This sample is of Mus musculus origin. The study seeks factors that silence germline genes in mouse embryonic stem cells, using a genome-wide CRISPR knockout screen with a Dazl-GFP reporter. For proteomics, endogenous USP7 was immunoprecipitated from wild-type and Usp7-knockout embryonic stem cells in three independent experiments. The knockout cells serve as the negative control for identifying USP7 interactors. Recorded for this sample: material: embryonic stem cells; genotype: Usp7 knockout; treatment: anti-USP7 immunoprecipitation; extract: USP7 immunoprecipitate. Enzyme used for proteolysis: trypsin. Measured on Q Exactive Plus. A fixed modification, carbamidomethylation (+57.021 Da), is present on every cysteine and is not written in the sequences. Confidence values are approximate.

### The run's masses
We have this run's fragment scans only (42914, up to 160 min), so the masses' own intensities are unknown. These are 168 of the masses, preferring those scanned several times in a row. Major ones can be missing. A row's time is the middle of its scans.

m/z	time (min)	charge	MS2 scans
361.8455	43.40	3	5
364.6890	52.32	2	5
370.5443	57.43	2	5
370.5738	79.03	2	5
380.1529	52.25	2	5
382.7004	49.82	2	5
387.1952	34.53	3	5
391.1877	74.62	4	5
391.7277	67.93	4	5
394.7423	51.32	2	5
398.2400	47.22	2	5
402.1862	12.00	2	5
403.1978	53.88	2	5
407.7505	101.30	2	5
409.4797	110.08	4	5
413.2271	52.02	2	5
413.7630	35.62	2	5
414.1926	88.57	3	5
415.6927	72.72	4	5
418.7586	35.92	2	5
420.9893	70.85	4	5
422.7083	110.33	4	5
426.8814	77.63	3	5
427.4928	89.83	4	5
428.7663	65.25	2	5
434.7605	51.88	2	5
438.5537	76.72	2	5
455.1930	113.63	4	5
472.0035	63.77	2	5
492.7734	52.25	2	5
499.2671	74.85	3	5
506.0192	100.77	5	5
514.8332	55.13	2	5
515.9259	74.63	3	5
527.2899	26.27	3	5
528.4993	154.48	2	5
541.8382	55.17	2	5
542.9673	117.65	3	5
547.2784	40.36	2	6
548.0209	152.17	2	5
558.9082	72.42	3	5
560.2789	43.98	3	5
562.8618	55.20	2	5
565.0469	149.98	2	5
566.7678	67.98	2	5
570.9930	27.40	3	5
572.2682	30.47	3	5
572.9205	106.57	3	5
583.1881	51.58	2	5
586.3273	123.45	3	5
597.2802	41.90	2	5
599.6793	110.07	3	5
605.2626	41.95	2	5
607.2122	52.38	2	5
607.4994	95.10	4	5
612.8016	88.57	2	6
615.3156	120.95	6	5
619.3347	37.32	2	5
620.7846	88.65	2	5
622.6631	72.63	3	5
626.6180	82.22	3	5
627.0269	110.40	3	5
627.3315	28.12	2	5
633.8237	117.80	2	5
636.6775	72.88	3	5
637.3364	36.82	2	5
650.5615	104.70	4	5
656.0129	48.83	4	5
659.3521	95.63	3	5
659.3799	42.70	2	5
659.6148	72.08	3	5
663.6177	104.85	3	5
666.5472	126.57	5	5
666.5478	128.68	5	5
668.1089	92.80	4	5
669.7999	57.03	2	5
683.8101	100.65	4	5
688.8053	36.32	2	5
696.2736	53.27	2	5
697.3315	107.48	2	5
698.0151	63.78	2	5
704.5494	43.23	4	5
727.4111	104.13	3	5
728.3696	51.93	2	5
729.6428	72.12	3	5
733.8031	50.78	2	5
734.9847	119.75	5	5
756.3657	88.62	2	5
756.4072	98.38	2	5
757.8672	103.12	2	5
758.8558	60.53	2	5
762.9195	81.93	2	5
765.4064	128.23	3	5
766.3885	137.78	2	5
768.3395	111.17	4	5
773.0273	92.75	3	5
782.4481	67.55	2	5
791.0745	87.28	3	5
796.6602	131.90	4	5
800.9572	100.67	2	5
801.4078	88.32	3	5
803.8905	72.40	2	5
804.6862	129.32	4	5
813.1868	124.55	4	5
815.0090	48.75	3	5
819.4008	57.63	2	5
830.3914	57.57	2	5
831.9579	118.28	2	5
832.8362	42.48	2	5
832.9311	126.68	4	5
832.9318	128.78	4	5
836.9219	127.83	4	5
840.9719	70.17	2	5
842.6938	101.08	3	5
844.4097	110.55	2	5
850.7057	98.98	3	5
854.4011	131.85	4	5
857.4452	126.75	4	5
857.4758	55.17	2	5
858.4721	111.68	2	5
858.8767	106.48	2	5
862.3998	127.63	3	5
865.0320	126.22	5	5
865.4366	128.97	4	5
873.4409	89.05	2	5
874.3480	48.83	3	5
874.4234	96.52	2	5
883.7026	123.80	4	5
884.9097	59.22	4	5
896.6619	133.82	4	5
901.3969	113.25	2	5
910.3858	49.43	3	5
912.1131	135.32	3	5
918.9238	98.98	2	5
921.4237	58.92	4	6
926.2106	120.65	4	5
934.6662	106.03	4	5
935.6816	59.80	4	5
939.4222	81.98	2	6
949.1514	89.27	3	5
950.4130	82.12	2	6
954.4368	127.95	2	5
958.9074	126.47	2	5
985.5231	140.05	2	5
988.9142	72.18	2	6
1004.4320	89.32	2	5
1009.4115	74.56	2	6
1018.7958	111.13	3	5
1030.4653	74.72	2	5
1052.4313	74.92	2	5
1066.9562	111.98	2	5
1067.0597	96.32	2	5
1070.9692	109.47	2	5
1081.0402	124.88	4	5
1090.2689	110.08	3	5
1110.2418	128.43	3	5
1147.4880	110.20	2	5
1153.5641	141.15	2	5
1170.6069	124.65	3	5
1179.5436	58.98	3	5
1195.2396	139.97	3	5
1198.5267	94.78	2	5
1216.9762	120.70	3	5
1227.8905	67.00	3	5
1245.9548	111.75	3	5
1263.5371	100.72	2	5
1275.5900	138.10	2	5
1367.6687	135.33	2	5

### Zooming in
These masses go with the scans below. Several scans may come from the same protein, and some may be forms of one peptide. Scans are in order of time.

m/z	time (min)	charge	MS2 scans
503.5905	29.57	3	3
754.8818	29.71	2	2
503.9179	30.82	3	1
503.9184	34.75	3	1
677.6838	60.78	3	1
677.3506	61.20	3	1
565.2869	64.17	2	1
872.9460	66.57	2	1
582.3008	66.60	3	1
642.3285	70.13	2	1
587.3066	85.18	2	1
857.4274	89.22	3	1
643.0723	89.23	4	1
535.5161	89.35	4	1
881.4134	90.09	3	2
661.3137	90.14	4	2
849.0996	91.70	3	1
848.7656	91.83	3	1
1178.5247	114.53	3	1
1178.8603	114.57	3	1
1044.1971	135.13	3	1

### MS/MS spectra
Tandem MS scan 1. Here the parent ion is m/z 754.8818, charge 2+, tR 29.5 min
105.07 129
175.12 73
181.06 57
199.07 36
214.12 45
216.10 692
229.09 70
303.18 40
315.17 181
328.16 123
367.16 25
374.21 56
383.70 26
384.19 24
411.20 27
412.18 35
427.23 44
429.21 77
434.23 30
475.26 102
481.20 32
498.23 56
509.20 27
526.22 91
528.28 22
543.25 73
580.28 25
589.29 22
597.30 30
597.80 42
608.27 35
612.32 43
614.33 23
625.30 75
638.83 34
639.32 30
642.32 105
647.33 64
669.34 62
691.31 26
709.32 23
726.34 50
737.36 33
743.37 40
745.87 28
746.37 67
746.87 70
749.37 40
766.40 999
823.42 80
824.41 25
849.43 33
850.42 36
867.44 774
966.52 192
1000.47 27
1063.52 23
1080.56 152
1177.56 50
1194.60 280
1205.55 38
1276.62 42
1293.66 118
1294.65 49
ID: SQVNNVTPGHTAQR (high, 99%)
Fragment assignments:
* 766.40 = y7
* 867.44 = y8
* 216.10 = b2
* 1194.60 = y11
* 966.52 = y9
* 315.17 = b3
* 1080.56 = y10
* 328.16 = int. VNN
* 1293.66 = y12
* 642.32 = b6
* 475.26 = y4
* 526.22 = b5-17
* 429.21 = b4
* 625.30 = b6-17
* 543.25 = b5
* 175.12 = y1
* 229.09 = int. NN
* 746.87 = precursor-17^2 isotope
* 746.37 = precursor-17^2
* 647.33 = y12^2
* 669.34 = y6
* 374.21 = y3
* 726.34 = b7-17
* 214.12 = int. VN
* 427.23 = int. VNNV
* 612.32 = y5
* 597.80 = y11^2
* 749.37 = y7-17
* 303.18 = y2
* 743.37 = b7
* 850.42 = y8-17
* 199.07 = b2-17
* 412.18 = b4-17
* 638.83 = y12-17^2
* 849.43 = y8-18
* 434.23 = y8^2
* 745.87 = precursor-18^2
* 411.20 = b4-18
* 383.70 = y7^2
* 1063.52 = y10-17
* 614.33 = a6
* 589.29 = y11-17^2

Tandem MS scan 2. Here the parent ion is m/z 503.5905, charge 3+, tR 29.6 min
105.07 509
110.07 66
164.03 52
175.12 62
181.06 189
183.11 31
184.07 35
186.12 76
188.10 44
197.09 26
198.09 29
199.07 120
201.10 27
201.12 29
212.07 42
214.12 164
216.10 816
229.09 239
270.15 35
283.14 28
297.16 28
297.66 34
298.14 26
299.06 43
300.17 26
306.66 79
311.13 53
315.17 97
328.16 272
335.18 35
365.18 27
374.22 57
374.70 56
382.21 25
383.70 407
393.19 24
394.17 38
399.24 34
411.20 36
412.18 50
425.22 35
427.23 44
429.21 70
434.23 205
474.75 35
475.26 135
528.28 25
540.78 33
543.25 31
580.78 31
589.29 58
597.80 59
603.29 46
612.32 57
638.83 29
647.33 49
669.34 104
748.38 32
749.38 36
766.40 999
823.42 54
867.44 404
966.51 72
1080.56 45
Same neutral mass as scan 1, at another charge and at about the same time. Recurring here: that scan's y7, y7^2, y8, y8^2, y9, y10, y11^2 and y12^2.
ID: SQVNNVTPGHTAQR (high, 99%)
Fragment assignments:
* 766.40 = y7
* 216.10 = b2
* 383.70 = y7^2
* 867.44 = y8
* 328.16 = int. VNN
* 229.09 = int. NN
* 434.23 = y8^2
* 214.12 = int. VN
* 475.26 = y4
* 199.07 = b2-17
* 669.34 = y6
* 315.17 = b3
* 306.66 = y5^2
* 186.12 = int. VN-28
* 966.51 = y9
* 429.21 = b4
* 110.07 = imm. H
* 175.12 = y1
* 597.80 = y11^2
* 589.29 = y11-17^2
* 612.32 = y5
* 374.22 = y3
* 374.70 = y7-18^2
* 412.18 = b4-17
* 647.33 = y12^2
* 1080.56 = y10
* 427.23 = int. VNNV
* 188.10 = a2
* 411.20 = b4-18
* 749.38 = y7-17
* 425.22 = y8-18^2
* 335.18 = y6^2
* 474.75 = y9-18^2
* 297.66 = y5-18^2
* 540.78 = y10^2
* 748.38 = y7-18
* 543.25 = b5
* 183.11 = int. VT-18
* 198.09 = b2-18
* 638.83 = y12-17^2
* 201.12 = int. VT
* 297.16 = b3-18
* 201.10 = int. NN-28
* 393.19 = int. TPGH

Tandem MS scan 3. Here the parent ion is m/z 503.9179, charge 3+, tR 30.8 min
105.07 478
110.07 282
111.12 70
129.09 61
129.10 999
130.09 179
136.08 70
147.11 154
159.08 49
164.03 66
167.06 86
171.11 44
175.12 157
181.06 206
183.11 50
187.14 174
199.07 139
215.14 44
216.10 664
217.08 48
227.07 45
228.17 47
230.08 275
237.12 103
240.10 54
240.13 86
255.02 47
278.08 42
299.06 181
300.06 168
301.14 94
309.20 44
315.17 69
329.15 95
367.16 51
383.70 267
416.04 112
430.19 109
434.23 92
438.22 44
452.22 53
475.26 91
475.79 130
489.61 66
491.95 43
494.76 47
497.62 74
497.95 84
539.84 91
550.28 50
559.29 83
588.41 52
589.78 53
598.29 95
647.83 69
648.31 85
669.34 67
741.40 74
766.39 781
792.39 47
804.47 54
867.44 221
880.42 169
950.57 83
Compared with scan 2, this peptide measures about 0.98 Da heavier. Recurring here: scan 2's b3, y1, y4, y6, y7, y7^2, y8 and y8^2. Moved by the same mass, divided by the ion's charge: that scan's b4 to 430.19, y11^2 to 598.29, y12^2 to 647.83.
ID: SQVN(+0.98)NVTPGHTAQR (medium, 70%); or SQVNN(+0.98)VTPGHTAQR (very low, 25%)
Fragment assignments under the best match:
* 766.39 = y7
* 216.10 = b2
* 110.07 = imm. H
* 383.70 = y7^2
* 867.44 = y8
* 880.42 = b9-18
* 175.12 = y1
* 199.07 = b2-17
* 430.19 = b4
* 598.29 = y11^2
* 329.15 = int. VN(+0.98)N
* 434.23 = y8^2
* 475.26 = y4
* 315.17 = b3
* 647.83 = y12^2
* 669.34 = y6
* 589.78 = y11-17^2

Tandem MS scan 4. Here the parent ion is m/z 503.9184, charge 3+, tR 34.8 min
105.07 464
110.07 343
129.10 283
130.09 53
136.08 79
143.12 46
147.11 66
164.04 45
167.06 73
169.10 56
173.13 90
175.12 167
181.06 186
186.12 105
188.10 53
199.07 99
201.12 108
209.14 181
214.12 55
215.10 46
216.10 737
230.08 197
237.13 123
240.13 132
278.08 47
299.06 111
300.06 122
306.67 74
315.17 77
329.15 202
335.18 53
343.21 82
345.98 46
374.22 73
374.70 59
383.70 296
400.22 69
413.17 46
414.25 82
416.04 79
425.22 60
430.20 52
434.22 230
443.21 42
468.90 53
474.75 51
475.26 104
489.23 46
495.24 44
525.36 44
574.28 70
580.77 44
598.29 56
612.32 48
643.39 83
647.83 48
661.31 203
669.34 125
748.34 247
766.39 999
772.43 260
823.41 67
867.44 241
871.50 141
Relative to scan 2, the neutral mass is about 0.98 Da heavier. Shared peaks include scan 2's y5, y5^2, y6, y6^2, y7, y7^2, y8 and y8^2. Moved by the same mass, divided by the ion's charge: scan 2's b4 to 430.20, y11^2 to 598.29, y12^2 to 647.83.
ID: SQVN(+0.98)NVTPGHTAQR (medium, 70%); or SQVNN(+0.98)VTPGHTAQR (very low, 30%)
Fragment assignments under the best match:
* 766.39 = y7
* 216.10 = b2
* 110.07 = imm. H
* 383.70 = y7^2
* 867.44 = y8
* 434.22 = y8^2
* 329.15 = int. VN(+0.98)N
* 230.08 = int. N(+0.98)N
* 175.12 = y1
* 669.34 = y6
* 201.12 = int. VT
* 186.12 = int. NV-28
* 475.26 = y4
* 199.07 = b2-17
* 173.13 = int. VT-28
* 315.17 = b3
* 306.67 = y5^2
* 374.22 = y3
* 425.22 = y8-18^2
* 374.70 = y7-18^2
* 598.29 = y11^2
* 214.12 = int. NV
* 188.10 = a2
* 335.18 = y6^2
* 430.20 = b4
* 474.75 = y9-18^2
* 612.32 = y5
* 647.83 = y12^2
* 413.17 = b4-17
* 215.10 = int. VN(+0.98)

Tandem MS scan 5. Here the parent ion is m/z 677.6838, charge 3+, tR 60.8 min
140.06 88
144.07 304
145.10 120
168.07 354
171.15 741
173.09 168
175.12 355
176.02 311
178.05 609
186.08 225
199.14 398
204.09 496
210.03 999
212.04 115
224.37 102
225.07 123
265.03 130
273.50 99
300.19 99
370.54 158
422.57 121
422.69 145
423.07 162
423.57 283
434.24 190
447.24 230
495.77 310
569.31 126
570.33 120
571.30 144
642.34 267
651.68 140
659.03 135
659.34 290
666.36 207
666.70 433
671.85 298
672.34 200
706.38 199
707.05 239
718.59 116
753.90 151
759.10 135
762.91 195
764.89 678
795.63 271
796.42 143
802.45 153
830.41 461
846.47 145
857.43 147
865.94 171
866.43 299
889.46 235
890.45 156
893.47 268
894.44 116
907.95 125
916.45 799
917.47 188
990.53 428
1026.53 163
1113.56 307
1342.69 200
ID: VVTAMSVTQSHSGIAEKER selected as M+1 (high, 99%)
Fragment assignments:
* 916.45 = y17^2
* 171.15 = a2
* 764.89 = y14^2
* 830.41 = y15^2
* 199.14 = b2
* 175.12 = y1
* 1113.56 = y10
* 889.46 = y8
* 1342.69 = y12
* 917.47 = b9
* 865.94 = y16^2
* 1026.53 = y9
* 802.45 = y7
* 857.43 = y16-17^2
* 907.95 = y17-17^2
* 300.19 = b3

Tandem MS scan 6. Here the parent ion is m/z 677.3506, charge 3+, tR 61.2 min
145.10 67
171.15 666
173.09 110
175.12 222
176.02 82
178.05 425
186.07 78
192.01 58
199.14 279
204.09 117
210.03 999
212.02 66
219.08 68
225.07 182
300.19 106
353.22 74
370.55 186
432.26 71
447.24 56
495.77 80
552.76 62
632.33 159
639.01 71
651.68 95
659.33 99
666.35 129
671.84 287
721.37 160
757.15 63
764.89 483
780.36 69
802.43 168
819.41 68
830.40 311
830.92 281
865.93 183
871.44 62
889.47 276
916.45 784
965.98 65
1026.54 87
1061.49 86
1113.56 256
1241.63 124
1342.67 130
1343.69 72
ID: VVTAMSVTQSHSGIAEKER (high, 99%)
Fragment assignments:
* 916.45 = y17^2
* 171.15 = a2
* 764.89 = y14^2
* 830.40 = y15^2
* 671.84 = y12^2
* 199.14 = b2
* 889.47 = y8
* 1113.56 = y10
* 175.12 = y1
* 865.93 = y16^2
* 802.43 = y7
* 721.37 = y13^2
* 632.33 = y5
* 1342.67 = y12
* 1241.63 = y11
* 173.09 = int. TA
* 300.19 = b3
* 1026.54 = y9
* 353.22 = b4-18
* 432.26 = y3
* 219.08 = int. MS
* 145.10 = int. TA-28
* 965.98 = y18^2

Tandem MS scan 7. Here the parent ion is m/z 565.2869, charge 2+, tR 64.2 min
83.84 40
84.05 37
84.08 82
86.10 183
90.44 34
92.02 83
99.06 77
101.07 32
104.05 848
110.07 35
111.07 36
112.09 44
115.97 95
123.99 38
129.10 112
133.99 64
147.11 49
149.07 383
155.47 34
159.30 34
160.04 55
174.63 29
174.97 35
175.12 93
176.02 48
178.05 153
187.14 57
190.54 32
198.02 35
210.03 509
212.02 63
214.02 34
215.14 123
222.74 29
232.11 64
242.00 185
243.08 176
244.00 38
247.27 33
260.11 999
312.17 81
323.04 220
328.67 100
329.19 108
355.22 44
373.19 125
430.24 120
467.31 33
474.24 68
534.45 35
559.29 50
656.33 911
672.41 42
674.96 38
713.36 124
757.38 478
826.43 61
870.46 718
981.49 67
ID: MQITPETPGR (high, 99%)
Fragment assignments:
* 260.11 = b2
* 656.33 = y6
* 104.05 = imm. M
* 870.46 = y8
* 757.38 = y7
* 86.10 = imm. L/I
* 243.08 = b2-17
* 373.19 = b3
* 215.14 = int. IT
* 430.24 = y4
* 329.19 = y3
* 328.67 = y6^2
* 175.12 = y1
* 312.17 = y3-17
* 474.24 = b4
* 981.49 = y9-17
* 232.11 = a2
* 187.14 = int. IT-28
* 112.09 = imm. R-17
* 84.05 = imm. E-18
* 101.07 = imm. Q

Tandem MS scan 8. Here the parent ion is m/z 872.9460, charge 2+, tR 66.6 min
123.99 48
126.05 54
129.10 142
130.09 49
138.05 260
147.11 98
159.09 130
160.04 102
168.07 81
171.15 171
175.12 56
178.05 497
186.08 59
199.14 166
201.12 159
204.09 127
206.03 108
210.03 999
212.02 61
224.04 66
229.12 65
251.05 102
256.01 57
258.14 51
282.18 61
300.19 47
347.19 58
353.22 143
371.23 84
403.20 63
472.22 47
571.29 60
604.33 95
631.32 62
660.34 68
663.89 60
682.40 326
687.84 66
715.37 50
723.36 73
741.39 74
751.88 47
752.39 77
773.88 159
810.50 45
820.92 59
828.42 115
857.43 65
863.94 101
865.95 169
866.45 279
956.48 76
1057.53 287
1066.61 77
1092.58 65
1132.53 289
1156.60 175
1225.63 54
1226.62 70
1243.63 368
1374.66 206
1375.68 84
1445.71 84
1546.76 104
Against scan 6, this peptide measures about 285.15 Da lighter. The peaks in common include that scan's b2 and b3. Shifted by that mass, divided by the ion's charge: scan 6's y9 to 741.39 (y7 here), y10 to 828.42 (y8 here), y11 to 956.48 (y9 here), y12 to 1057.53 (y10 here), y15^2 to 687.84 (y13^2 here).
ID: VVTAMSVTQSHSGIAEK (high, 99%)
Fragment assignments:
* 1243.63 = y12
* 1057.53 = y10
* 1374.66 = y13
* 1156.60 = y11
* 171.15 = a2
* 199.14 = b2
* 773.88 = y15^2
* 353.22 = b4-18
* 129.10 = y1-18
* 828.42 = y8
* 1546.76 = y15
* 863.94 = precursor-18^2
* 147.11 = y1
* 604.33 = y6
* 371.23 = b4
* 1445.71 = y14
* 956.48 = y9
* 741.39 = y7
* 723.36 = y14^2
* 687.84 = y13^2
* 403.20 = int. VTAM
* 282.18 = b3-18
* 571.29 = b11^2
* 347.19 = y3
* 1225.63 = y12-18
* 258.14 = y2-18
* 130.09 = y1-17
* 300.19 = b3

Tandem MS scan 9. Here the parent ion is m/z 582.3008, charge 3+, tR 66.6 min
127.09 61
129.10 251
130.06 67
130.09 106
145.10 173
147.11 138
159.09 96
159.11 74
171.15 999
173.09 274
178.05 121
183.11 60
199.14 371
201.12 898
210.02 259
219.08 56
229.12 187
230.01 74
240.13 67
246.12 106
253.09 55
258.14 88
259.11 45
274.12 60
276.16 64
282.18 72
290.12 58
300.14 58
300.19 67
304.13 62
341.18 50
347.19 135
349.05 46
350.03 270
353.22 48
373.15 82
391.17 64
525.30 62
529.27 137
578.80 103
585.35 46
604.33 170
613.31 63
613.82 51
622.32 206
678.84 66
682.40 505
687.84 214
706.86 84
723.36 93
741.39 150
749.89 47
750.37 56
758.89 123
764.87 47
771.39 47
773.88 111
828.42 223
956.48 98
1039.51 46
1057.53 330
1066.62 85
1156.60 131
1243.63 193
The same neutral mass as scan 8, in a different charge state and at about the same time. Shared peaks include that scan's y8, y9, y10, y11, y12, y13^2, y14^2 and y15^2.
ID: VVTAMSVTQSHSGIAEK (high, 99%)
Fragment assignments:
* 171.15 = a2
* 201.12 = int. VT
* 199.14 = b2
* 1057.53 = y10
* 173.09 = int. TA
* 129.10 = y1-18
* 828.42 = y8
* 687.84 = y13^2
* 622.32 = y12^2
* 1243.63 = y12
* 145.10 = int. TA-28
* 604.33 = y6
* 741.39 = y7
* 147.11 = y1
* 529.27 = y10^2
* 347.19 = y3
* 1156.60 = y11
* 773.88 = y15^2
* 130.09 = y1-17
* 578.80 = y11^2
* 956.48 = y9
* 723.36 = y14^2
* 258.14 = y2-18
* 282.18 = b3-18
* 300.19 = b3
* 678.84 = y13-18^2
* 391.17 = int. TAMS
* 276.16 = y2
* 613.31 = y12-18^2
* 304.13 = int. TAM
* 183.11 = int. VT-18
* 290.12 = int. AMS
* 219.08 = int. MS
* 353.22 = b4-18
* 764.87 = y15-18^2
* 1039.51 = y10-18

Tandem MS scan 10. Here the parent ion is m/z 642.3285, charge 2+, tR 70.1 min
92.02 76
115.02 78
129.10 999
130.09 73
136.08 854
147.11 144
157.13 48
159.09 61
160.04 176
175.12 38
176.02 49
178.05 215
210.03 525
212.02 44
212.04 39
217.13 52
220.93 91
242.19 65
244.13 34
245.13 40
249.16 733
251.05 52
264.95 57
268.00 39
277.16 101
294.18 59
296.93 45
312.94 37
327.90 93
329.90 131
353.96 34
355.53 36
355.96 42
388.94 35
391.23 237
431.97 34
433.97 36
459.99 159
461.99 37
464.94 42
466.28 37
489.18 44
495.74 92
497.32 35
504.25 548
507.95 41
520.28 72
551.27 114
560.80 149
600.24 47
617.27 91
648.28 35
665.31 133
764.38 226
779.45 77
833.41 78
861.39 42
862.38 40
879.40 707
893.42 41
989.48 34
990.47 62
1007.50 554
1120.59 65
ID: YLKDVNCPFK (high, 99%)
Fragment assignments:
* 129.10 = y1-18
* 136.08 = imm. Y
* 249.16 = a2
* 879.40 = y7
* 1007.50 = y8
* 504.25 = y8^2
* 391.23 = y3
* 764.38 = y6
* 560.80 = y9^2
* 147.11 = y1
* 665.31 = y5
* 551.27 = y4
* 277.16 = b2
* 495.74 = b8^2
* 130.09 = y1-17
* 520.28 = b4
* 242.19 = int. LK
* 1120.59 = y9
* 990.47 = b8
* 294.18 = y2
* 217.13 = int. PF-28
* 489.18 = int. DVNC
* 861.39 = y7-18
* 893.42 = b7
* 862.38 = y7-17
* 245.13 = int. PF
* 648.28 = y5-17
* 989.48 = y8-18
* 244.13 = int. KD

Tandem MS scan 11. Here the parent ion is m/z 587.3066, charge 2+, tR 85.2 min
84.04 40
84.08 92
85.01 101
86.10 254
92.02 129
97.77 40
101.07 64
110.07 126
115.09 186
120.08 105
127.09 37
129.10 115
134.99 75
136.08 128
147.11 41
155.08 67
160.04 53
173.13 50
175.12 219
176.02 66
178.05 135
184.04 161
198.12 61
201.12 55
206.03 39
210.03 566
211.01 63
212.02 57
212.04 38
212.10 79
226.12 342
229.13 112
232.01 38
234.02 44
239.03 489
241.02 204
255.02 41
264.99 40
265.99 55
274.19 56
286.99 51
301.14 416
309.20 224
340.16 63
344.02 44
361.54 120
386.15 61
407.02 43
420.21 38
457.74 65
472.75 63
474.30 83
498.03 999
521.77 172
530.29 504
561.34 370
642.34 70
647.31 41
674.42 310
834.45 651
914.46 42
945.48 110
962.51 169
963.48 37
ID: GGPQCLSSLVR (high, 99%)
Fragment assignments:
* 834.45 = y7
* 530.29 = y9^2
* 561.34 = y5
* 674.42 = y6
* 86.10 = imm. L/I
* 175.12 = y1
* 521.77 = y9-17^2
* 962.51 = y8
* 945.48 = y8-17
* 474.30 = y4
* 212.10 = b3
* 101.07 = imm. Q
* 340.16 = b4
* 472.75 = y8-18^2
* 386.15 = int. PQC
* 274.19 = y2
* 84.04 = imm. Q-17

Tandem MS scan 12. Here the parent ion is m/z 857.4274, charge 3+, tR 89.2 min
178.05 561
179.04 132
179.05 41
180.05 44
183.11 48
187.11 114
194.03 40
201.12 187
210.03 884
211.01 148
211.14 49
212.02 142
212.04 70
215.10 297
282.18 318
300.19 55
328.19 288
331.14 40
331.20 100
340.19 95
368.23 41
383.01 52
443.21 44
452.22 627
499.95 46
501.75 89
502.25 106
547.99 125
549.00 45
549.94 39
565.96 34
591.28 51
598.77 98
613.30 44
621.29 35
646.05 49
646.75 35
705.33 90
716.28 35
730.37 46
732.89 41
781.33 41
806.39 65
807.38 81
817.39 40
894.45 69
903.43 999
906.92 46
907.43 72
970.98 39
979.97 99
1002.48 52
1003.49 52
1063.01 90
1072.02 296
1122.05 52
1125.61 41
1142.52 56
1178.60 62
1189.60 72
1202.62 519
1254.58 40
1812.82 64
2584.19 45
ID: DVIVPSPWTDHDGKQPSELHPSK selected as M+1 (fairly high, 90%)
Fragment assignments:
* 215.10 = b2
* 1072.02 = y19^2
* 328.19 = b3
* 187.11 = a2
* 331.20 = y3
* 979.97 = y17^2
* 1063.01 = y19-18^2
* 300.19 = a3
* 730.37 = y13^2

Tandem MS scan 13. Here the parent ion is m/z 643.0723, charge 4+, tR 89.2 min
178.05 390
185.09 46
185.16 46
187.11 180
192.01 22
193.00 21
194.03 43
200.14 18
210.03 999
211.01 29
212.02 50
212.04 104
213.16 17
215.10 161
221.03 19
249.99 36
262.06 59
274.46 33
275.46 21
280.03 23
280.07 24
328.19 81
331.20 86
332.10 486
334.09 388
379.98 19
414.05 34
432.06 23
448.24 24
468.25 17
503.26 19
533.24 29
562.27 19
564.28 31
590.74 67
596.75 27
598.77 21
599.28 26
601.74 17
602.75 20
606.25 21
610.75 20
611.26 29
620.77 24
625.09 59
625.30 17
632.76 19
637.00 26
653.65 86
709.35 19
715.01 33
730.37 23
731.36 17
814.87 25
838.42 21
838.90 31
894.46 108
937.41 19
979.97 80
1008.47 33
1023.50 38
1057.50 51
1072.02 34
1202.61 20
ID: DVIVPSPWTDHDGKQPSELHPSK (fairly high, 90%)
Fragment assignments:
* 187.11 = a2
* 215.10 = b2
* 894.46 = b8
* 653.65 = y17^3
* 331.20 = y3
* 328.19 = b3
* 979.97 = y17^2
* 1023.50 = y18^2
* 1072.02 = y19^2
* 715.01 = y19^3
* 564.28 = int. PSELH
* 730.37 = y13^2
* 838.42 = b15^2
* 503.26 = y9-17^2
* 468.25 = y4

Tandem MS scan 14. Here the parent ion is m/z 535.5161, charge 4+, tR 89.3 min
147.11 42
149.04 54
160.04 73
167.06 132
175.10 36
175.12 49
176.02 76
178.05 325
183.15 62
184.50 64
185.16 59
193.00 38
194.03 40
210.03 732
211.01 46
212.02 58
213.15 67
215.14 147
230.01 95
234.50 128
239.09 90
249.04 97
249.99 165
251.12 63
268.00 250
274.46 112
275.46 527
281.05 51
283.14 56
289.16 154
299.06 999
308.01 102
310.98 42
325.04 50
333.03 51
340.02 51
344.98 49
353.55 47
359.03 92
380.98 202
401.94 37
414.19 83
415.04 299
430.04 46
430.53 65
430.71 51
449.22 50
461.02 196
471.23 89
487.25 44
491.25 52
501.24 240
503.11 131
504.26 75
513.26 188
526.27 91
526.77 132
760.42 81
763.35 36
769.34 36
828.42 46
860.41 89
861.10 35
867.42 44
ID: LEYGDNAEKYKDLVPDNR (fairly high, 90%)
Fragment assignments:
* 501.24 = y4
* 289.16 = y2
* 215.14 = a2
* 251.12 = y4^2
* 175.12 = y1
* 828.42 = y7
* 867.42 = y15^2

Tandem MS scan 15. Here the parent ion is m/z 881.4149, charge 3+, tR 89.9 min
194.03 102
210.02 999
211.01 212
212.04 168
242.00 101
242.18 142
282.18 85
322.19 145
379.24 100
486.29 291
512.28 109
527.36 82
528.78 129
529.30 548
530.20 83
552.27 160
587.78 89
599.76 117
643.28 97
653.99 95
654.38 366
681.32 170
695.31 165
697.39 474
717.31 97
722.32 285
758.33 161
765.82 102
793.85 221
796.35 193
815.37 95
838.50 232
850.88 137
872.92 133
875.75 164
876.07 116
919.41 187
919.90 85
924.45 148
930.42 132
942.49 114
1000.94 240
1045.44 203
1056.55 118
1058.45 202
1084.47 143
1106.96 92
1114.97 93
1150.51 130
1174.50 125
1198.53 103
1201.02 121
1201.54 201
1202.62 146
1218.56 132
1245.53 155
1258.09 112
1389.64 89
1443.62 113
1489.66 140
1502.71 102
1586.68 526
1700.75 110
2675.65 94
ID: KLTALDYHNPSGFNCKDETEFR (high, 99%)
Fragment assignments:
* 1586.68 = y13
* 1000.94 = y16^2
* 793.85 = y13^2
* 1058.45 = y17^2
* 796.35 = y6
* 919.41 = y15^2
* 681.32 = y5
* 875.75 = precursor-17^3
* 552.27 = y4
* 924.45 = y7
* 322.19 = y2
* 1084.47 = y8
* 242.18 = b2
* 1489.66 = y12
* 850.88 = y14^2
* 1150.51 = y19^2
* 528.78 = b9^2
* 1201.02 = y20^2
* 1056.55 = b9
* 599.76 = y9^2
* 942.49 = b8
* 1700.75 = y14
* 1198.53 = y9
* 1114.97 = y18^2
* 530.20 = int. DYHN
* 527.36 = b5

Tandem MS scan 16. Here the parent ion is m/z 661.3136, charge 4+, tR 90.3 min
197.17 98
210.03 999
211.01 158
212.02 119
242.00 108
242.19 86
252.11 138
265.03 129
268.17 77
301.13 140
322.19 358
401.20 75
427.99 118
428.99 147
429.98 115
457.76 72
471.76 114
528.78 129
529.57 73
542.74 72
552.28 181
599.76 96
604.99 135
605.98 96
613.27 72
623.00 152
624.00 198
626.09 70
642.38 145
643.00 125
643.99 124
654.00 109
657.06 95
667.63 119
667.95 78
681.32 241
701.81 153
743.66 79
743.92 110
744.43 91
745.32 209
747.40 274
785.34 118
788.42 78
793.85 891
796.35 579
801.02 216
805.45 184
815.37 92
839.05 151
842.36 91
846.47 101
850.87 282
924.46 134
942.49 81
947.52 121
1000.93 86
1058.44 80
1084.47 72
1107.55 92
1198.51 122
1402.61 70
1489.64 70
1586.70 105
The same neutral mass as scan 15, in a different charge state and at about the same time. Shared peaks include that scan's y9, y9^2, y12, y13, y13^2, y14^2, y16^2 and y17^2.
ID: KLTALDYHNPSGFNCKDETEFR (high, 99%)
Fragment assignments:
* 793.85 = y13^2
* 796.35 = y6
* 322.19 = y2
* 850.87 = y14^2
* 681.32 = y5
* 801.02 = y20^3
* 745.32 = y12^2
* 805.45 = b7
* 552.28 = y4
* 701.81 = y11^2
* 642.38 = b6
* 301.13 = int. YH
* 252.11 = int. HN
* 924.46 = y7
* 528.78 = b9^2
* 1198.51 = y9
* 667.63 = y16^3
* 785.34 = y13-17^2
* 471.76 = b8^2
* 1586.70 = y13
* 599.76 = y9^2
* 657.06 = precursor-17^4
* 842.36 = y14-17^2
* 1000.93 = y16^2
* 242.19 = b2
* 942.49 = b8
* 1058.44 = y17^2
* 743.66 = y18^3
* 788.42 = b7-17
* 401.20 = int. TALD
* 529.57 = y13^3
* 542.74 = y8^2
* 1084.47 = y8
* 613.27 = y15^3
* 1402.61 = y11
* 1489.64 = y12

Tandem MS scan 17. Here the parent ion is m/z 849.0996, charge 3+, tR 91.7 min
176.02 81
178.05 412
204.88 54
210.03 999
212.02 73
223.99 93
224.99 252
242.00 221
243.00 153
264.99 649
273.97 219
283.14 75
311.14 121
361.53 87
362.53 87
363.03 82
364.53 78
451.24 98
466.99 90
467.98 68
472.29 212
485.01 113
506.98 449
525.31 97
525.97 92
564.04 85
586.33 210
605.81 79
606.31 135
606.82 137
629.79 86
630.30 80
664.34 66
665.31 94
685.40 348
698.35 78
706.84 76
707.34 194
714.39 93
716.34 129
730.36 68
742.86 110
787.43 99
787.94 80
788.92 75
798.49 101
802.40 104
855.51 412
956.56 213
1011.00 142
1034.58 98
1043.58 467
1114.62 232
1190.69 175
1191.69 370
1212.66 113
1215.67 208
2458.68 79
ID: KLTFHSPEASCATASTGIVNPSIR selected as M+1 (fairly high, 90%)
Fragment assignments:
* 1043.58 = y10
* 855.51 = y8
* 685.40 = y6
* 1114.62 = y11
* 956.56 = y9
* 472.29 = y4
* 586.33 = y5
* 1215.67 = y12
* 707.34 = b13-17^2
* 798.49 = y7
* 665.31 = b12^2
* 714.39 = b6
* 629.79 = b11^2
* 706.84 = b13-18^2

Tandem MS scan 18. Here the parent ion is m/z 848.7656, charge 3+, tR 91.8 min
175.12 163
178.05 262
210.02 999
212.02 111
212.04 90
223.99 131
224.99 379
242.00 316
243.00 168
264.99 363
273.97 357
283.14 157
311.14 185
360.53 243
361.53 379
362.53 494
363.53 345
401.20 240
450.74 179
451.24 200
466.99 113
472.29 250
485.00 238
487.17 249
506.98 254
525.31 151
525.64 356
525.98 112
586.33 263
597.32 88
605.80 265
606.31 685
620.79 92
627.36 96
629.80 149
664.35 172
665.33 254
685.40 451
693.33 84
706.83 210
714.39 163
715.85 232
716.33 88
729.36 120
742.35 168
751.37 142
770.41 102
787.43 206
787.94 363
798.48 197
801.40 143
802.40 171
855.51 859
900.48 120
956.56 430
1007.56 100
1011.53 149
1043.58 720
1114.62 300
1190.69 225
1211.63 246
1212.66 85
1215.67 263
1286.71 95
ID: KLTFHSPEASCATASTGIVNPSIR (high, 99%)
Fragment assignments:
* 855.51 = y8
* 1043.58 = y10
* 685.40 = y6
* 956.56 = y9
* 1114.62 = y11
* 586.33 = y5
* 1215.67 = y12
* 472.29 = y4
* 715.85 = b13^2
* 706.83 = b13-18^2
* 798.48 = y7
* 742.35 = b14-18^2
* 714.39 = b6
* 175.12 = y1
* 1011.53 = b9
* 629.80 = b11^2
* 751.37 = b14^2
* 627.36 = b5
* 1286.71 = y13

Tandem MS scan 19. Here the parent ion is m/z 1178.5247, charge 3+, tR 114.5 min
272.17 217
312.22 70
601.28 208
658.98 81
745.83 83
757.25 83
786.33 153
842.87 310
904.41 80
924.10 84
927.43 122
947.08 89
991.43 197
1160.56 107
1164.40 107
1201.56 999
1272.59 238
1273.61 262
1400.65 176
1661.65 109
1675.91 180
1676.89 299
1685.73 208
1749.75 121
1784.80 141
ID: IPFTLEAHSEDEEADVSCTGAAPLSTNACGEPR selected as M+2 (low, 60%); or other (low, 40%)
Fragment assignments:
* 1201.56 = y11
* 842.87 = b15^2
* 1272.59 = y12
* 272.17 = y2
* 601.28 = y11^2
* 991.43 = y9
* 1400.65 = y14
* 786.33 = y7-17

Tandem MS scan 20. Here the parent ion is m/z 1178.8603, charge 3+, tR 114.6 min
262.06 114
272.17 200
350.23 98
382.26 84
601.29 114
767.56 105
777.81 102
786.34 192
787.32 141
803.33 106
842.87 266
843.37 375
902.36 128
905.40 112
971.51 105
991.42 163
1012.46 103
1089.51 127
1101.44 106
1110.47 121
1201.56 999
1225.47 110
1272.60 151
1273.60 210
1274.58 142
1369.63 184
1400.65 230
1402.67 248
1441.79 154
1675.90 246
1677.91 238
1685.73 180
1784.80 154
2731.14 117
ID: IPFTLEAHSEDEEADVSCTGAAPLSTNACGEPR selected as M+3 (fairly high, 90%)
Fragment assignments:
* 1201.56 = y11
* 843.37 = b15^2 isotope
* 842.87 = b15^2
* 1400.65 = y14
* 1273.60 = y12 isotope
* 272.17 = y2
* 786.34 = y7-17
* 1369.63 = b12
* 991.42 = y9
* 1272.60 = y12
* 601.29 = y11^2
* 803.33 = y7

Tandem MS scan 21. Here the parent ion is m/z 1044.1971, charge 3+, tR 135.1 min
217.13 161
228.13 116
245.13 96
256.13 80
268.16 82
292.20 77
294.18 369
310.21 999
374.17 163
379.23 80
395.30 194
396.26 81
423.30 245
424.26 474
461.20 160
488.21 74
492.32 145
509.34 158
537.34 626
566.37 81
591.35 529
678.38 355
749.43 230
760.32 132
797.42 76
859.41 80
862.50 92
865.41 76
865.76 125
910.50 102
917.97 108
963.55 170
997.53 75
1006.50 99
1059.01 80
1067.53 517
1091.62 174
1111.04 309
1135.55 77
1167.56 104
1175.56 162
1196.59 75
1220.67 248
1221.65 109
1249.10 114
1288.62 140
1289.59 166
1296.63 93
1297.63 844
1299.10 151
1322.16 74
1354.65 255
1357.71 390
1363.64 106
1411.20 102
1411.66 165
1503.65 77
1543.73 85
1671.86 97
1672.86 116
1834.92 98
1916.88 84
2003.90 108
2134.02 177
ID: IPVLNPFESPSDYSNLHEQTLASPSIFK (high, 99%)
Fragment assignments:
* 310.21 = b3
* 1297.63 = y23^2
* 537.34 = b5
* 591.35 = y5
* 1067.53 = y19^2
* 424.26 = int. PVLN
* 1357.71 = y12
* 294.18 = y2
* 678.38 = y6
* 1111.04 = y20^2
* 1354.65 = y24^2
* 1220.67 = y11
* 423.30 = b4
* 749.43 = y7
* 395.30 = a4
* 2134.02 = y19
* 1091.62 = y10
* 963.55 = y9
* 374.17 = int. PFE
* 1175.56 = y21^2
* 217.13 = int. PF-28
* 461.20 = int. PFES
* 509.34 = a5
* 1288.62 = y23-18^2
* 228.13 = int. LN
* 1672.86 = y15 isotope
* 1249.10 = y22^2
* 917.97 = y16^2
* 910.50 = b8
* 1411.20 = y25^2
* 1006.50 = y27^3
* 1834.92 = y16
* 1671.86 = y15
* 245.13 = int. PF
* 1296.63 = b12
* 862.50 = y8
* 1059.01 = y19-17^2
* 256.13 = int. ASP
* 292.20 = b3-18
* 997.53 = b9
* 488.21 = int. NPFE

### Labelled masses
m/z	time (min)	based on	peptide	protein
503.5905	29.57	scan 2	SQVNNVTPGHTAQR	Bora
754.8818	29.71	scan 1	SQVNNVTPGHTAQR	Bora
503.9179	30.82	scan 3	SQVN(+0.98)NVTPGHTAQR (site uncertain)	Bora
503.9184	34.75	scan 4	SQVN(+0.98)NVTPGHTAQR (site uncertain)	Bora
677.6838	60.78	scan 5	VVTAMSVTQSHSGIAEKER selected as M+1	Bora
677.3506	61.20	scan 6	VVTAMSVTQSHSGIAEKER	Bora
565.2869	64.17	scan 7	MQITPETPGR	Bora
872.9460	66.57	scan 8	VVTAMSVTQSHSGIAEK	Bora
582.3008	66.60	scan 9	VVTAMSVTQSHSGIAEK	Bora
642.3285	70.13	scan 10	YLKDVNCPFK	RTRAF
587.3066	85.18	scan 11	GGPQCLSSLVR	Bora
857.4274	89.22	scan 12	DVIVPSPWTDHDGKQPSELHPSK selected as M+1	Bora
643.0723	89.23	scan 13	DVIVPSPWTDHDGKQPSELHPSK	Bora
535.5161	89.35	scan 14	LEYGDNAEKYKDLVPDNR	RTRAF
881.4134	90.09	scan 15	KLTALDYHNPSGFNCKDETEFR	RTRAF
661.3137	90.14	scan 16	KLTALDYHNPSGFNCKDETEFR	RTRAF
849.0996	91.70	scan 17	KLTFHSPEASCATASTGIVNPSIR selected as M+1	Bora
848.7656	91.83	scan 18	KLTFHSPEASCATASTGIVNPSIR	Bora
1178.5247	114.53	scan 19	IPFTLEAHSEDEEADVSCTGAAPLSTNACGEPR selected as M+2 (uncertain)	Bora, if the peptide is right
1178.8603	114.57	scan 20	IPFTLEAHSEDEEADVSCTGAAPLSTNACGEPR selected as M+3	Bora
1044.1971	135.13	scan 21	IPVLNPFESPSDYSNLHEQTLASPSIFK	Bora

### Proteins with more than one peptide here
- Scans 1, 2, 3, 4, 5, 6, 7, 8, 9, 11, 12, 13, 17, 18, 20 and 21: 9 peptides of Protein aurora borealis (Bora, Q8BS90). These scans cover residues 9-46, 107-129, 274-297, 317-379 and 498-511 of its 525 residues. Scan 19 may belong here too.
- Scans 10, 14, 15 and 16: 3 peptides of RNA transcription, translation and transport factor protein (RTRAF, Q9CQE8). These scans cover residues 5-26, 63-72 and 90-107 of its 244 residues.